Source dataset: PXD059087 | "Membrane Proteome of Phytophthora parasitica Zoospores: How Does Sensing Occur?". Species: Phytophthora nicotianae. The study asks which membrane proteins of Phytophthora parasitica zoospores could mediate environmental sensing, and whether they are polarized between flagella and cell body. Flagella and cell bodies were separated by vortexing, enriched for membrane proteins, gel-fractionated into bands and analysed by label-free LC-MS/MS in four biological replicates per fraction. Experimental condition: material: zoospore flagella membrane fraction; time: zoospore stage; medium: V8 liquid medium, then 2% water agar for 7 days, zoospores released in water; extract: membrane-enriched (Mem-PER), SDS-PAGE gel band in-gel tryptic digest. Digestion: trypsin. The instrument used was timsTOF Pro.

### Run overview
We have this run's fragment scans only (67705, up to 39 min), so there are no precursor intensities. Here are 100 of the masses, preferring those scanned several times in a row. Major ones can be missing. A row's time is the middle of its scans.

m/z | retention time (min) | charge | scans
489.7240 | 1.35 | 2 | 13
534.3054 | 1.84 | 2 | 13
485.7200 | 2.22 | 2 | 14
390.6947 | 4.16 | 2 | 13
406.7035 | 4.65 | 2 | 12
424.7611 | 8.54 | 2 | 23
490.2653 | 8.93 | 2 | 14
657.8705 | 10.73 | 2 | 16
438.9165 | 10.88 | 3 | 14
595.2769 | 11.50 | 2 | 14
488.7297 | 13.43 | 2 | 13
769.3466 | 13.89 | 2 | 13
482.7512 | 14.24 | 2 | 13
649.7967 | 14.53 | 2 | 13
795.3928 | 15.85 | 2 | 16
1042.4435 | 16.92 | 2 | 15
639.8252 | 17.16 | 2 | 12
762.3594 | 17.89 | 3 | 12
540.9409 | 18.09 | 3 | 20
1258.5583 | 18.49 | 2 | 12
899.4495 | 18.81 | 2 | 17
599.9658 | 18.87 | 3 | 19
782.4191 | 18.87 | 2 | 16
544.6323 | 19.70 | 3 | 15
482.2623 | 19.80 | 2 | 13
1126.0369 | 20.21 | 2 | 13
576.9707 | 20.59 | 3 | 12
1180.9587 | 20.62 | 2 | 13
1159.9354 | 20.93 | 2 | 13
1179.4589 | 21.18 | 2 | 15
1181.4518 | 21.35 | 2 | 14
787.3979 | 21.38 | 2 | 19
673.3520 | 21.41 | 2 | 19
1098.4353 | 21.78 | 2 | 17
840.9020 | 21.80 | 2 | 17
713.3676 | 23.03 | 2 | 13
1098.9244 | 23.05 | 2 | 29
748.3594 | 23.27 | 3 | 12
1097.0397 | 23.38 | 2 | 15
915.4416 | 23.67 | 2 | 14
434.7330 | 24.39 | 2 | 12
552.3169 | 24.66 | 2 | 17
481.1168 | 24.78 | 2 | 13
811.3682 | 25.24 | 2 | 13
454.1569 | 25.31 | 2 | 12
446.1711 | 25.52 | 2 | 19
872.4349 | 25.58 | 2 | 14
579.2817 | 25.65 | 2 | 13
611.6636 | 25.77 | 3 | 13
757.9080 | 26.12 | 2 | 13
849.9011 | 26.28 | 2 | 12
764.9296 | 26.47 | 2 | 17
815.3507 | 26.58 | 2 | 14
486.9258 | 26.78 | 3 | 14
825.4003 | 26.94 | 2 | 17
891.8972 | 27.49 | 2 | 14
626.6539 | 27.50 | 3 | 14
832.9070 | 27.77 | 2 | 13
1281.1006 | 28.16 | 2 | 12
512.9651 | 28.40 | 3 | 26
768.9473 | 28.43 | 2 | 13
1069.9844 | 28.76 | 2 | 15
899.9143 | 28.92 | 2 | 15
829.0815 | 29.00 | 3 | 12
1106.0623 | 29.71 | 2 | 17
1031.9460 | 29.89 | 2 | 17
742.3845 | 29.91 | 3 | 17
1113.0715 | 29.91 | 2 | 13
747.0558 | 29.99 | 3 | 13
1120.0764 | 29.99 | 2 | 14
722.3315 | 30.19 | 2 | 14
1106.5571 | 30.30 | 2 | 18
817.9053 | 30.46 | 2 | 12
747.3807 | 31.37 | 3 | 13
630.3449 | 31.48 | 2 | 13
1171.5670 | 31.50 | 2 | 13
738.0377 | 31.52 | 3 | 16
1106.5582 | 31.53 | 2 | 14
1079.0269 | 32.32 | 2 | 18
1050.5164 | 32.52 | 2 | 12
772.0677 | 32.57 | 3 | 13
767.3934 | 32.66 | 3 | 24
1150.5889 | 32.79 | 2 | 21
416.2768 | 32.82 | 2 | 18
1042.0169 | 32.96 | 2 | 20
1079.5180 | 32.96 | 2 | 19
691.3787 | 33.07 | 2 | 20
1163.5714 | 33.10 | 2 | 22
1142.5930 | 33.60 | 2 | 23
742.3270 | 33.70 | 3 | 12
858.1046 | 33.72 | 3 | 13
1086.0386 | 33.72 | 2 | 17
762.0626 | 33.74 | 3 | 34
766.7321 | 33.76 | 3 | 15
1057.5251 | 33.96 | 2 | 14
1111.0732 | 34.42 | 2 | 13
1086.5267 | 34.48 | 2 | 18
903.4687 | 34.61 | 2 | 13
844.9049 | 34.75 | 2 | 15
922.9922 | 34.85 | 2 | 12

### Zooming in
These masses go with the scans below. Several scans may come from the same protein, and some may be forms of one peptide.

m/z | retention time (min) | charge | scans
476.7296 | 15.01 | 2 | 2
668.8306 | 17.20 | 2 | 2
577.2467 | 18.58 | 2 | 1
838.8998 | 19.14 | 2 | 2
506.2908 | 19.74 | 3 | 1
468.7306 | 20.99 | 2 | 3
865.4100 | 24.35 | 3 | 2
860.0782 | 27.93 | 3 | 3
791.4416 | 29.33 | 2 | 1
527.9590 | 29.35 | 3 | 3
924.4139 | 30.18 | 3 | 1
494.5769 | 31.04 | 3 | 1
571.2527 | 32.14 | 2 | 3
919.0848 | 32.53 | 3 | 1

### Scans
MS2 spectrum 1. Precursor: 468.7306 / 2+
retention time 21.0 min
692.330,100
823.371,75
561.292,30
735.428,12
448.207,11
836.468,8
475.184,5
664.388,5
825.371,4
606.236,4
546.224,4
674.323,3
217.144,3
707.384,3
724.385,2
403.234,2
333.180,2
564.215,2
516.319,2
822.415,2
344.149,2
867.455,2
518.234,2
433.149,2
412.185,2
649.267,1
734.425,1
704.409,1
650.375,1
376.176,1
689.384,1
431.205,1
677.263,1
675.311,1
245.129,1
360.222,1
Match: IMMLDDAK
Certainty: confident, 99%
Ion assignments: 692.33 (y6) | 823.37 (y7) | 561.29 (y5) | 448.21 (y4) | 674.32 (y6-H2O) | 333.18 (y3) | 344.15 (int. LDD) | 412.19 (y7++) | 376.18 (b3) | 675.31 (y6-NH3) | 245.13 (b2)

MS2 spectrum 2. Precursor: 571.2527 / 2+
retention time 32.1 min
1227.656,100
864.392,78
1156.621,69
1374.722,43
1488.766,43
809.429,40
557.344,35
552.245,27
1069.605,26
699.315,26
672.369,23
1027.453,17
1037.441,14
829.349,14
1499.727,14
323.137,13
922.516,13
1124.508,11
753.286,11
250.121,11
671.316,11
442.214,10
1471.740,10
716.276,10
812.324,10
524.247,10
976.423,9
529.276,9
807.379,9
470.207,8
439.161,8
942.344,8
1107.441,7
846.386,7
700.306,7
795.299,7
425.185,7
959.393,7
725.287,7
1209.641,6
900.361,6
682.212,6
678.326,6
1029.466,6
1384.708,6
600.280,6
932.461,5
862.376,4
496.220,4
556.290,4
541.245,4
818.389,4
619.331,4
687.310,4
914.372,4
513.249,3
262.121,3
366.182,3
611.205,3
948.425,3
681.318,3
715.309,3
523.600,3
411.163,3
Match: NYGEDHLFF
Certainty: confident, 99%
Ion assignments: 864.39 (y7) | 1027.45 (y8) | 829.35 (b7) | 250.12 (a2) | 716.28 (b6) | 812.32 (b7-NH3) | 976.42 (b8) | 807.38 (y6) | 846.39 (y7-H2O) | 959.39 (b8-NH3) | 678.33 (y5) | 948.43 (a8)

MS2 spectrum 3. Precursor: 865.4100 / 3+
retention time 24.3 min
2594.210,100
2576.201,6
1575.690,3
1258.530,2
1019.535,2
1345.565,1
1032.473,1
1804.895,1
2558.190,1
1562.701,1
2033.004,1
Match: LGDM(ox)EDIKNPESTEDEESIVTVK
Certainty: tentative, 60%
Ion assignments: 2594.21 (precursor) | 1575.69 (b14) | 1019.54 (y9) | 1032.47 (b9) | 1804.90 (y16) | 2033.00 (y18)

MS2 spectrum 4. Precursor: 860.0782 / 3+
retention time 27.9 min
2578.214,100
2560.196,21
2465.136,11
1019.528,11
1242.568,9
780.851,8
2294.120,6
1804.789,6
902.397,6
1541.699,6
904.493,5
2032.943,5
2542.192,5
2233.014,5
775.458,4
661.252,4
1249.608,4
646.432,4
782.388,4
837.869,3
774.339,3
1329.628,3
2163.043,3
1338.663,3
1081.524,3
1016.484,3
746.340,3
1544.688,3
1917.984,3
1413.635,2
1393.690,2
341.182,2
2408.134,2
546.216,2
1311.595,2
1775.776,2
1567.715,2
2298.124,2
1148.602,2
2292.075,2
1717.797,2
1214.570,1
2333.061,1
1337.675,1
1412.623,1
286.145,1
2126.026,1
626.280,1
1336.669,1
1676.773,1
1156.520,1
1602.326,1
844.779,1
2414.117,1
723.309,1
Match: LGDMEDIKNPESTEDEESIVTVK
Certainty: confident, 99%
Ion assignments: 2578.21 (precursor) | 2465.14 (y22) | 1019.53 (y9) | 1242.57 (b11) | 902.40 (b16++) | 1541.70 (b14-H2O) | 904.49 (y8) | 775.46 (y7) | 661.25 (b6) | 1249.61 (y11) | 837.87 (b15++) | 774.34 (b7) | 1329.63 (b12) | 1081.52 (y19++) | 1016.48 (b9) | 746.34 (a7) | 1917.98 (y17) | 1413.64 (b13-NH3) | 2408.13 (y21) | 546.22 (b5) | 1311.60 (b12-H2O) | 2333.06 (b21) | 1337.68 (y12 isotope) | 1412.62 (b13-H2O) | 286.15 (b3) | 1336.67 (y12) | 1676.77 (y15) | 2414.12 (b22-H2O)

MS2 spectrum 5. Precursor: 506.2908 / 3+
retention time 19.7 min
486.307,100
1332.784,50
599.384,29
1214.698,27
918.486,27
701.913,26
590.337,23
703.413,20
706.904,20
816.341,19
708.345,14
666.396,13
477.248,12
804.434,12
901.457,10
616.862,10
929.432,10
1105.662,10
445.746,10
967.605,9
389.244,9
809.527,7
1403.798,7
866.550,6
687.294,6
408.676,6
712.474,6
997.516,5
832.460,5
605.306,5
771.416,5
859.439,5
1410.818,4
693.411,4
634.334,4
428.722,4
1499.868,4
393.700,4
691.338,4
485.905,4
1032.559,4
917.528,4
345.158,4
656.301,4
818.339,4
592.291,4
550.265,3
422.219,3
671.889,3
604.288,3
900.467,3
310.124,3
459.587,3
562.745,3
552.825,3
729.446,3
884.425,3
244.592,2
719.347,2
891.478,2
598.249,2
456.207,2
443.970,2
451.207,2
Match: NAVQHTGPILPITR
Certainty: confident, 99%
Ion assignments: 486.31 (y4) | 599.38 (y5) | 1214.70 (y11-H2O) | 918.49 (b9) | 701.91 (y13++) | 708.35 (b7) | 666.40 (y12++) | 901.46 (b9-NH3) | 616.86 (y11++) | 967.61 (y9) | 389.24 (y3) | 809.53 (y7) | 866.55 (y8) | 712.47 (y6) | 693.41 (y13-NH3++) | 550.27 (b5) | 671.89 (b13++) | 900.47 (b9-H2O) | 552.83 (y10++)
Likely interfering peptide: VVHM(ox)M(ox)GELLGWSK [z=3] - 477.25 (y4) | 687.29 (b6) | 703.41 (y6) | 816.34 (b7) | 832.46 (y7)

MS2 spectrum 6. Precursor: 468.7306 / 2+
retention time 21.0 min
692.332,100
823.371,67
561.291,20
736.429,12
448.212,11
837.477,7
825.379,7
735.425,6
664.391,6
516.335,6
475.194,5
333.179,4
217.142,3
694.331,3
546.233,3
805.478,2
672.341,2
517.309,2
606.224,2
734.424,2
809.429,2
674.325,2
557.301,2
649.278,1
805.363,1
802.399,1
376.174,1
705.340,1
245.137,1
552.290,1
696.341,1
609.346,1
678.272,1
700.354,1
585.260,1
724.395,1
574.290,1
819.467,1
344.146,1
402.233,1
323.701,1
Same precursor as scan 1 and at about the same time. Recurring here: scan 1's b3, y3, y5, y6 and y7.
Match: IMMLDDAK
Certainty: confident, 99%
Ion assignments: 692.33 (y6) | 823.37 (y7) | 561.29 (y5) | 333.18 (y3) | 674.33 (y6-H2O) | 805.36 (y7-H2O) | 376.17 (b3) | 344.15 (int. LDD)

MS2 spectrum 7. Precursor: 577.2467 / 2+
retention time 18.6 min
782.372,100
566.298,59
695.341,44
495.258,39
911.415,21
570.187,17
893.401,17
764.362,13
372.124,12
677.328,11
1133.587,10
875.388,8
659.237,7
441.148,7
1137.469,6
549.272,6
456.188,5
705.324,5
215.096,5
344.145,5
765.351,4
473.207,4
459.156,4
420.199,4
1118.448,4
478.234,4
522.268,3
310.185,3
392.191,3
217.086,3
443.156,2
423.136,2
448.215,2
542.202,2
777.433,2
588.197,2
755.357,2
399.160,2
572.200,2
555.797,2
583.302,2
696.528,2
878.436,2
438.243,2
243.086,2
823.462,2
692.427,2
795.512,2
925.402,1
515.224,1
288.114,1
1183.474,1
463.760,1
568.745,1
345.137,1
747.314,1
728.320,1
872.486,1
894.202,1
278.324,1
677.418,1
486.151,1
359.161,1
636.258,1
Match: C(pyrocam)VESEAGQYK
Certainty: leaning, 75%
Ion assignments: 782.37 (y7) | 566.30 (y5) | 695.34 (y6) | 495.26 (y4) | 911.42 (y8) | 570.19 (b5-H2O) | 893.40 (y8-H2O) | 764.36 (y7-H2O) | 372.12 (b3) | 677.33 (y6-H2O) | 659.24 (b6) | 441.15 (b4-H2O) | 549.27 (y5-NH3) | 765.35 (y7-NH3) | 459.16 (b4) | 478.23 (y4-NH3) | 588.20 (b5)

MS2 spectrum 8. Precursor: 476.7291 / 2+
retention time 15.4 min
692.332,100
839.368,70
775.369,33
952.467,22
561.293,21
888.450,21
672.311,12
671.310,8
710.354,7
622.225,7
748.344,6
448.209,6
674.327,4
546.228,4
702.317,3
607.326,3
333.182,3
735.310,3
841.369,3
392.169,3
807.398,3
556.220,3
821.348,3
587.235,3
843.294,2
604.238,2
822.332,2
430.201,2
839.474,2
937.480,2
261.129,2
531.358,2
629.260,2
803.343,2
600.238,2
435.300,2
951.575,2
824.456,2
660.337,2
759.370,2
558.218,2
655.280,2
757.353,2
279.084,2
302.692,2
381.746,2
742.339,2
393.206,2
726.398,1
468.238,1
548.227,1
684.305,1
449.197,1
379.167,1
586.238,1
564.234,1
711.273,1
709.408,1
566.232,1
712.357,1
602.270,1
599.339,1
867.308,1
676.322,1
Compared with scan 1, the neutral mass is about 16.00 Da heavier. The peaks in common include that scan's y3, y4, y5 and y6. Moved by the same mass: that scan's b2 to 261.13, b3 to 392.17, y7 to 839.37.
Match: IM(ox)MLDDAK
Certainty: confident, 99%
Ion assignments: 692.33 (y6) | 839.37 (y7) | 775.37 (y7-CH4SO) | 561.29 (y5) | 671.31 (b6-CH4SO) | 448.21 (y4) | 674.33 (y6-H2O) | 333.18 (y3) | 735.31 (b6) | 392.17 (b3) | 821.35 (y7-H2O) | 822.33 (y7-NH3) | 430.20 (y4-H2O) | 261.13 (b2) | 279.08 (int. M(ox)M) | 602.27 (b5-H2O)

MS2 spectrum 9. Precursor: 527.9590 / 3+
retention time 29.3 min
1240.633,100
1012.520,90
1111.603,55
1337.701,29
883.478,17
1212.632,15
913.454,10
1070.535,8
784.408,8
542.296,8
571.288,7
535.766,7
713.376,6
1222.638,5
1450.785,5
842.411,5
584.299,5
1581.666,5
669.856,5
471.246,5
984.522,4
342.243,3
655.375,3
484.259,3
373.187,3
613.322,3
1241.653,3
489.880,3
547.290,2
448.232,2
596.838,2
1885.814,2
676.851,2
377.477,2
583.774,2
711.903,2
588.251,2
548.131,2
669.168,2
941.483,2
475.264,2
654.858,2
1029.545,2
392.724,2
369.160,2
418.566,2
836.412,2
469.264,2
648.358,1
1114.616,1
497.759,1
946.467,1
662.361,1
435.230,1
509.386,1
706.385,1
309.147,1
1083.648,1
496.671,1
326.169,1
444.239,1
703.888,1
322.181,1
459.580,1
Match: VAPHHIEVEVEPIL
Certainty: confident, 99%
Ion assignments: 1240.63 (b11) | 1012.52 (b9) | 1111.60 (b10) | 1337.70 (b12) | 883.48 (b8) | 784.41 (b7) | 542.30 (b5) | 713.38 (int. PHHIEV) | 1222.64 (b11-H2O) | 1450.79 (b13) | 471.25 (int. IEVE) | 342.24 (y3) | 655.38 (b6) | 547.29 (b10-H2O++) | 497.76 (b9-H2O++) | 706.39 (y12++)

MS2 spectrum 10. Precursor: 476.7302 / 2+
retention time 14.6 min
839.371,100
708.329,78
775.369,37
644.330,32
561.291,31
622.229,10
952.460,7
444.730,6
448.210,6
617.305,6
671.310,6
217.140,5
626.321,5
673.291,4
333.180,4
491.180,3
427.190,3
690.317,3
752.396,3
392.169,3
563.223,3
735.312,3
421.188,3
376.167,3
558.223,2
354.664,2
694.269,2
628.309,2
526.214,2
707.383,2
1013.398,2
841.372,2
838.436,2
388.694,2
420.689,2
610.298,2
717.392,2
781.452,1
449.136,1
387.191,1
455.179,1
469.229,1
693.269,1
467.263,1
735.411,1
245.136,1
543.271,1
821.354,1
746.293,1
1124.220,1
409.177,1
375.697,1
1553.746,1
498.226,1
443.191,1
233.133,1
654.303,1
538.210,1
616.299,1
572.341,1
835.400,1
Same precursor as scan 8. A modification may sit on another residue here, which would move the fragments between the two sites. Shared peaks include that scan's b3, b6, y3, y4, y5 and y7.
Match: IMM(ox)LDDAK
Certainty: confident, 99%
Ion assignments: 839.37 (y7) | 708.33 (y6) | 775.37 (y7-CH4SO) | 644.33 (y6-CH4SO) | 561.29 (y5) | 952.46 (precursor) | 444.73 (precursor-CH4SO++) | 448.21 (y4) | 671.31 (b6-CH4SO) | 217.14 (a2) | 333.18 (y3) | 690.32 (y6-H2O) | 392.17 (b3) | 735.31 (b6) | 354.66 (y6++) | 245.14 (b2) | 543.27 (y5-H2O) | 821.35 (y7-H2O)

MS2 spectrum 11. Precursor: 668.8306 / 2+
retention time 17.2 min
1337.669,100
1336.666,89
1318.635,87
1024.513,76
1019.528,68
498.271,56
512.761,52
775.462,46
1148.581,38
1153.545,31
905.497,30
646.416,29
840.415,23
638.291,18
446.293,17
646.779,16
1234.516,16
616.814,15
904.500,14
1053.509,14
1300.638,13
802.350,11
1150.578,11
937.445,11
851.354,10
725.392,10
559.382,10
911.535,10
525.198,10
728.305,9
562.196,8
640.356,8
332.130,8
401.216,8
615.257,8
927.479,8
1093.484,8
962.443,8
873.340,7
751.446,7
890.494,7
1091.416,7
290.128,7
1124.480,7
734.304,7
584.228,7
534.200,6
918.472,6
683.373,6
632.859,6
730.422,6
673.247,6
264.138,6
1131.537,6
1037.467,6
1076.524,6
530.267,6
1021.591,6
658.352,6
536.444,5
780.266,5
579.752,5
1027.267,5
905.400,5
Against scan 4, this peptide measures about 1241.57 Da lighter. The peaks in common include that scan's y7, y8 and y9.
Match: STEDEESIVTVK
Certainty: confident, 99%
Ion assignments: 1019.53 (y9) | 775.46 (y7) | 1148.58 (y10) | 646.42 (y6) | 446.29 (y4) | 904.50 (y8) | 559.38 (y5) | 562.20 (b5) | 873.34 (b8-H2O) | 1131.54 (y10-NH3)

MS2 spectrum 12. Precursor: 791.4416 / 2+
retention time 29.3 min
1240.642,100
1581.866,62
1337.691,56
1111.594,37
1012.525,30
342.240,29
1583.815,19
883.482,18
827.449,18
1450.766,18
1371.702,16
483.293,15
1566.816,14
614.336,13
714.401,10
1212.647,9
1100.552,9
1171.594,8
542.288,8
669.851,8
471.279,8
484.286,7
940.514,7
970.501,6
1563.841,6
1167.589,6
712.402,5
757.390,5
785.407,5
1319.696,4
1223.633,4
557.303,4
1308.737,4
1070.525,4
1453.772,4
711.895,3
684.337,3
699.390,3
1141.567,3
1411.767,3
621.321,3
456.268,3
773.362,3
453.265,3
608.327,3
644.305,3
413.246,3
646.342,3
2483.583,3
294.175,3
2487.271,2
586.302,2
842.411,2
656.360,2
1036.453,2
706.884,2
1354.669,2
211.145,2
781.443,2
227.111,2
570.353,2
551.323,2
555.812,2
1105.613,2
The same neutral mass as scan 9, in a different charge state and at about the same time. The peaks in common include scan 9's b5, b8, b9, b10, b11, b12, b13 and y3.
Match: VAPHHIEVEVEPIL
Certainty: confident, 99%
Ion assignments: 1240.64 (b11) | 1581.87 (precursor) | 1337.69 (b12) | 1111.59 (b10) | 1012.53 (b9) | 342.24 (y3) | 883.48 (b8) | 1450.77 (b13) | 1212.65 (a11) | 542.29 (b5) | 471.28 (y4) | 1319.70 (b12-H2O) | 699.39 (y6) | 1411.77 (y12) | 211.15 (int. PI) | 570.35 (y5)
Likely interfering peptide: LVAEAC(cam)LNVMPAAPK [z=2] - 483.29 (y5) | 614.34 (y6) | 644.31 (b6) | 757.39 (b7) | 827.45 (y8) | 970.50 (b9) | 1171.59 (y11)

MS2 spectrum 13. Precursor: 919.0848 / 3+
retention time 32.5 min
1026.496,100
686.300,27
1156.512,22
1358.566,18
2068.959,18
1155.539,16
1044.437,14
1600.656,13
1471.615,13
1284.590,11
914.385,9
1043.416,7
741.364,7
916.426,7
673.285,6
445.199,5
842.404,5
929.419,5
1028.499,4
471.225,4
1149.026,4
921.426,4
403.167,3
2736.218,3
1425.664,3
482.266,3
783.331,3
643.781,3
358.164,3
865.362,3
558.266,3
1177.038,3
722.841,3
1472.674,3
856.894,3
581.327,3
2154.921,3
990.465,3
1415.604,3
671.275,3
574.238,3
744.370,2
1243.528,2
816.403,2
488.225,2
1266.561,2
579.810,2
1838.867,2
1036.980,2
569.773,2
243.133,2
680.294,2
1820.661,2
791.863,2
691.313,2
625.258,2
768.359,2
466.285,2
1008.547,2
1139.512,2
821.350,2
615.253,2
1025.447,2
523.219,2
Match: LEC(cam)GPEPMELSDIEEPSTC(cam)VYTAK
Certainty: confident, 99%
Ion assignments: 1026.50 (y9) | 1156.51 (b10) | 1358.57 (b12) | 1155.54 (y10) | 1600.66 (b14) | 1471.62 (b13) | 1284.59 (y11) | 914.39 (b8) | 1043.42 (b9) | 741.36 (y6) | 673.29 (int. PMELSD) | 842.40 (y7) | 471.23 (int. PMEL) | 921.43 (y16++) | 403.17 (b3) | 482.27 (y4) | 783.33 (b7) | 358.16 (int. DIE) | 1177.04 (y21++) | 856.89 (y15++) | 581.33 (y5) | 1243.53 (b11) | 1266.56 (y11-H2O) | 243.13 (b2) | 791.86 (y14-NH3++) | 1139.51 (y20-H2O++)

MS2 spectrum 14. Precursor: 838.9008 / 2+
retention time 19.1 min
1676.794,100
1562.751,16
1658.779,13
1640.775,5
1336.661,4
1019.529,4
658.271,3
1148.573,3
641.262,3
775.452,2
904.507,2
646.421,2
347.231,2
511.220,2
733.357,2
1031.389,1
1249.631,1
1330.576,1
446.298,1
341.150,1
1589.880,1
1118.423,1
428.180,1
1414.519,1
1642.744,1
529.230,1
Against scan 11, this peptide measures about 340.14 Da heavier. Shared peaks include scan 11's y4, y6, y7, y8, y9 and y10.
Match: NPESTEDEESIVTVK
Certainty: confident, 99%
Ion assignments: 1676.79 (precursor) | 1562.75 (y14) | 1336.66 (y12) | 1019.53 (y9) | 658.27 (b6) | 1148.57 (y10) | 775.45 (y7) | 904.51 (y8) | 646.42 (y6) | 347.23 (y3) | 511.22 (b5-H2O) | 733.36 (y13++) | 1031.39 (b9) | 1249.63 (y11) | 1330.58 (b12) | 446.30 (y4) | 341.15 (b3) | 1118.42 (b10) | 428.18 (b4) | 529.23 (b5)

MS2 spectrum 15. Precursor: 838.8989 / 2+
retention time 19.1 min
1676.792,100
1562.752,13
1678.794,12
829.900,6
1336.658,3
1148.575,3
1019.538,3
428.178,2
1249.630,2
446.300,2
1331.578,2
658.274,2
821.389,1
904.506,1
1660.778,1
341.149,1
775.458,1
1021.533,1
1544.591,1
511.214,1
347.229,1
Same precursor as scan 14 and at about the same time. Shared peaks include that scan's y4, y7, y8, y9, y10, y11, y12 and y14.
Match: NPESTEDEESIVTVK
Certainty: confident, 99%
Ion assignments: 1676.79 (precursor) | 1562.75 (y14) | 829.90 (precursor-H2O++) | 1336.66 (y12) | 1148.58 (y10) | 1019.54 (y9) | 428.18 (b4) | 1249.63 (y11) | 446.30 (y4) | 658.27 (b6) | 904.51 (y8) | 341.15 (b3) | 775.46 (y7) | 511.21 (b5-H2O) | 347.23 (y3)

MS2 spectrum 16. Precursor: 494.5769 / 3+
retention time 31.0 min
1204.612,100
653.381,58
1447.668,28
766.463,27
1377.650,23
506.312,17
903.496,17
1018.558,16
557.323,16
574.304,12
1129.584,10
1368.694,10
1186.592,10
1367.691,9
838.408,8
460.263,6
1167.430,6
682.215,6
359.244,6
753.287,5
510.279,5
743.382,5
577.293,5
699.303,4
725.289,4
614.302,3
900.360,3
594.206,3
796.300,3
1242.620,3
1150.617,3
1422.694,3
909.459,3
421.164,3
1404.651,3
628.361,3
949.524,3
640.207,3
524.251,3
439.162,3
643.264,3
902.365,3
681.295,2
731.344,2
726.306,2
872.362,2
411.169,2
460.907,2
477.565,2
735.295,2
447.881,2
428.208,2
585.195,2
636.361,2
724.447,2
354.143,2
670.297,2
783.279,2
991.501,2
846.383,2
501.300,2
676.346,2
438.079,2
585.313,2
Compared with scan 2, the neutral mass is about 340.22 Da heavier. Moved by the same mass: that scan's y5 to 1018.56 (y8 here), y7 to 1204.61 (y10 here), y8 to 1367.69 (y11 here).
Match: NYGEDHLFFALR
Certainty: confident, 99%
Ion assignments: 1204.61 (y10) | 653.38 (y5) | 766.46 (y6) | 506.31 (y4) | 1018.56 (y8) | 574.30 (y9++) | 1129.58 (y9-H2O) | 1368.69 (y11 isotope) | 1186.59 (y10-H2O) | 1367.69 (y11) | 359.24 (y3) | 439.16 (int. GEDH) | 636.36 (y5-NH3)

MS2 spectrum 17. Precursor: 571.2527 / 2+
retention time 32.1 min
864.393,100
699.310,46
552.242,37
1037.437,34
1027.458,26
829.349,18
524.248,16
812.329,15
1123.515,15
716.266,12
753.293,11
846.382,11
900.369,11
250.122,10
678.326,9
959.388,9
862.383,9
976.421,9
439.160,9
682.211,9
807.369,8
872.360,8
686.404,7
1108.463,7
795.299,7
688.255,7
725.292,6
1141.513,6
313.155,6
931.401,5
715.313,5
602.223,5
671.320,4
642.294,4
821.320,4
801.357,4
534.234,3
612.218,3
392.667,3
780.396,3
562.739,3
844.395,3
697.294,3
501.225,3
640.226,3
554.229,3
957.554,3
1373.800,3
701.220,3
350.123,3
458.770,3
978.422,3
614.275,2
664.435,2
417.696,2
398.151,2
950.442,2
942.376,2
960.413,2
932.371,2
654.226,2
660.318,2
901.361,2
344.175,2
The same precursor as scan 2 and at about the same time. Recurring here: that scan's b6, b7, b8, y5, y6, y7 and y8.
Match: NYGEDHLFF
Certainty: confident, 99%
Ion assignments: 864.39 (y7) | 1027.46 (y8) | 829.35 (b7) | 812.33 (b7-NH3) | 716.27 (b6) | 846.38 (y7-H2O) | 250.12 (a2) | 678.33 (y5) | 959.39 (b8-NH3) | 976.42 (b8) | 439.16 (int. GEDH) | 807.37 (y6) | 313.16 (y2) | 801.36 (a7) | 562.74 (precursor-NH3++) | 350.12 (b6-NH3++) | 660.32 (y5-H2O)

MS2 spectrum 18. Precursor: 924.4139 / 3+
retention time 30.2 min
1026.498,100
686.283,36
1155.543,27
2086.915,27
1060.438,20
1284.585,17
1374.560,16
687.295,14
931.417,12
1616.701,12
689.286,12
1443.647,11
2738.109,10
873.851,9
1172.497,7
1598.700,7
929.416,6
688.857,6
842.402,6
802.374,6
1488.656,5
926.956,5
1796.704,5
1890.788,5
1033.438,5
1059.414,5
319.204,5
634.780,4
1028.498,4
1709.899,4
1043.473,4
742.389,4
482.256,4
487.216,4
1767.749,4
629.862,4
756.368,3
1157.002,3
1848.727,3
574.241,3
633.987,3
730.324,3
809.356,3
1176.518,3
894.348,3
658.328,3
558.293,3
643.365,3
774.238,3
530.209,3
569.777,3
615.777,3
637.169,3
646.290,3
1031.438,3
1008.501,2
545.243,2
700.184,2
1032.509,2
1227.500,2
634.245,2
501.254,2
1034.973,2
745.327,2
Against scan 13, this peptide measures about 15.99 Da heavier. The peaks in common include that scan's y4, y7, y9, y10 and y11. Moved by the same mass: that scan's b9 to 1059.41, b10 to 1172.50, b12 to 1374.56.
Match: LEC(cam)GPEPM(ox)ELSDIEEPSTC(cam)VYTAK
Certainty: fairly confident, 90%
Ion assignments: 1026.50 (y9) | 686.28 (b6) | 1155.54 (y10) | 1284.59 (y11) | 1374.56 (b12) | 1616.70 (b14) | 689.29 (int. PM(ox)ELSD) | 1172.50 (b10) | 1598.70 (b14-H2O) | 842.40 (y7) | 1059.41 (b9) | 1043.47 (y18++) | 482.26 (y4) | 1176.52 (y21-NH3++) | 1008.50 (y9-H2O) | 545.24 (int. PSTC(cam)V) | 1034.97 (y18-NH3++)

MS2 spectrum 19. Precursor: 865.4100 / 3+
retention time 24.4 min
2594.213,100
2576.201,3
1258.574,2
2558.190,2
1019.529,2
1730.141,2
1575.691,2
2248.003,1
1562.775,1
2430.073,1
Compared with scan 14, the neutral mass is about 917.42 Da heavier. Shared peaks include that scan's y9. Moved by the same mass: scan 14's b3 to 1258.57 (b11 here), b6 to 1575.69 (b14 here), b12 to 2248.00 (b20 here).
Match: LGDM(ox)EDIKNPESTEDEESIVTVK
Certainty: tentative, 60%
Ion assignments: 2594.21 (precursor) | 1258.57 (b11) | 1019.53 (y9) | 1575.69 (b14) | 2248.00 (b20) | 2430.07 (b22-H2O)

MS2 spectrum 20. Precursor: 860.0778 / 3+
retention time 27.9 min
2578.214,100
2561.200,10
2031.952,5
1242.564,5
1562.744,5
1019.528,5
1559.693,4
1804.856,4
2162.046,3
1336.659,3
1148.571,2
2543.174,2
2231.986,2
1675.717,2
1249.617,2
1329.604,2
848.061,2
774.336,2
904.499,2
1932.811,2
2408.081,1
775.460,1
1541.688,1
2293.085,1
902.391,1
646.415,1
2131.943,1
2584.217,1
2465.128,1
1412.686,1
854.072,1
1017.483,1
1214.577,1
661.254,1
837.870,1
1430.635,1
The same precursor as scan 4 and at about the same time. The peaks in common include scan 4's b15++, b16++, y7, y8, y9, y11, y12 and y22.
Match: LGDMEDIKNPESTEDEESIVTVK
Certainty: confident, 99%
Ion assignments: 2578.21 (precursor) | 1242.56 (b11) | 1562.74 (y14) | 1019.53 (y9) | 1559.69 (b14) | 2162.05 (y19) | 1336.66 (y12) | 1148.57 (y10) | 2231.99 (b20) | 1249.62 (y11) | 1329.60 (b12) | 774.34 (b7) | 904.50 (y8) | 1932.81 (b17) | 2408.08 (y21) | 775.46 (y7) | 1541.69 (b14-H2O) | 2293.09 (y20) | 902.39 (b16++) | 646.42 (y6) | 2465.13 (y22) | 854.07 (precursor-H2O+++) | 1214.58 (a11) | 661.25 (b6) | 837.87 (b15++) | 1430.64 (b13)

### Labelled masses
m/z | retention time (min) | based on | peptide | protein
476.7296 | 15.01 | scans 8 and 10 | IMM(ox)LDDAK | Glucosidase 2 subunit beta (A0A0W8DTZ5)
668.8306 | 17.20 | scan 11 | STEDEESIVTVK | Glucosidase 2 subunit beta (A0A0W8DTZ5)
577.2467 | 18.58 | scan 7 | C(pyrocam)VESEAGQYK (uncertain) | Glucosidase 2 subunit beta (A0A0W8DTZ5), if the peptide is right
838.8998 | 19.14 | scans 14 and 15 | NPESTEDEESIVTVK | Glucosidase 2 subunit beta (A0A0W8DTZ5)
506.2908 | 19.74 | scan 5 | NAVQHTGPILPITR | 60S ribosomal protein L13 (W2G991)
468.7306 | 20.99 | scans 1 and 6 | IMMLDDAK | Glucosidase 2 subunit beta (A0A0W8DTZ5)
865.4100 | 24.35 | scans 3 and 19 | LGDM(ox)EDIKNPESTEDEESIVTVK (uncertain) | Glucosidase 2 subunit beta (A0A0W8DTZ5), if the peptide is right
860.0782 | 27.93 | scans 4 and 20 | LGDMEDIKNPESTEDEESIVTVK | Glucosidase 2 subunit beta (A0A0W8DTZ5)
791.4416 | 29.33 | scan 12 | VAPHHIEVEVEPIL | Glucosidase 2 subunit beta (A0A0W8DTZ5)
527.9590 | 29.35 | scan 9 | VAPHHIEVEVEPIL | Glucosidase 2 subunit beta (A0A0W8DTZ5)
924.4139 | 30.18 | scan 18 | LEC(cam)GPEPM(ox)ELSDIEEPSTC(cam)VYTAK | Glucosidase 2 subunit beta (A0A0W8DTZ5)
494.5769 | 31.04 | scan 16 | NYGEDHLFFALR | Glucosidase 2 subunit beta (A0A0W8DTZ5)
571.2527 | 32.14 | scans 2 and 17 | NYGEDHLFF | Glucosidase 2 subunit beta (A0A0W8DTZ5)
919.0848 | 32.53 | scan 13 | LEC(cam)GPEPMELSDIEEPSTC(cam)VYTAK | Glucosidase 2 subunit beta (A0A0W8DTZ5)

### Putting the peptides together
- Scans 1, 2, 4, 6, 8, 9, 10, 11, 12, 13, 14, 15, 16, 17, 18 and 20: 8 peptides of Glucosidase 2 subunit beta (AM588_10009735, A0A0W8DTZ5). These scans cover residues 381-392, 420-442, 464-487 and 502-523 of its 523 residues. Scans 3, 7 and 19 may belong here too.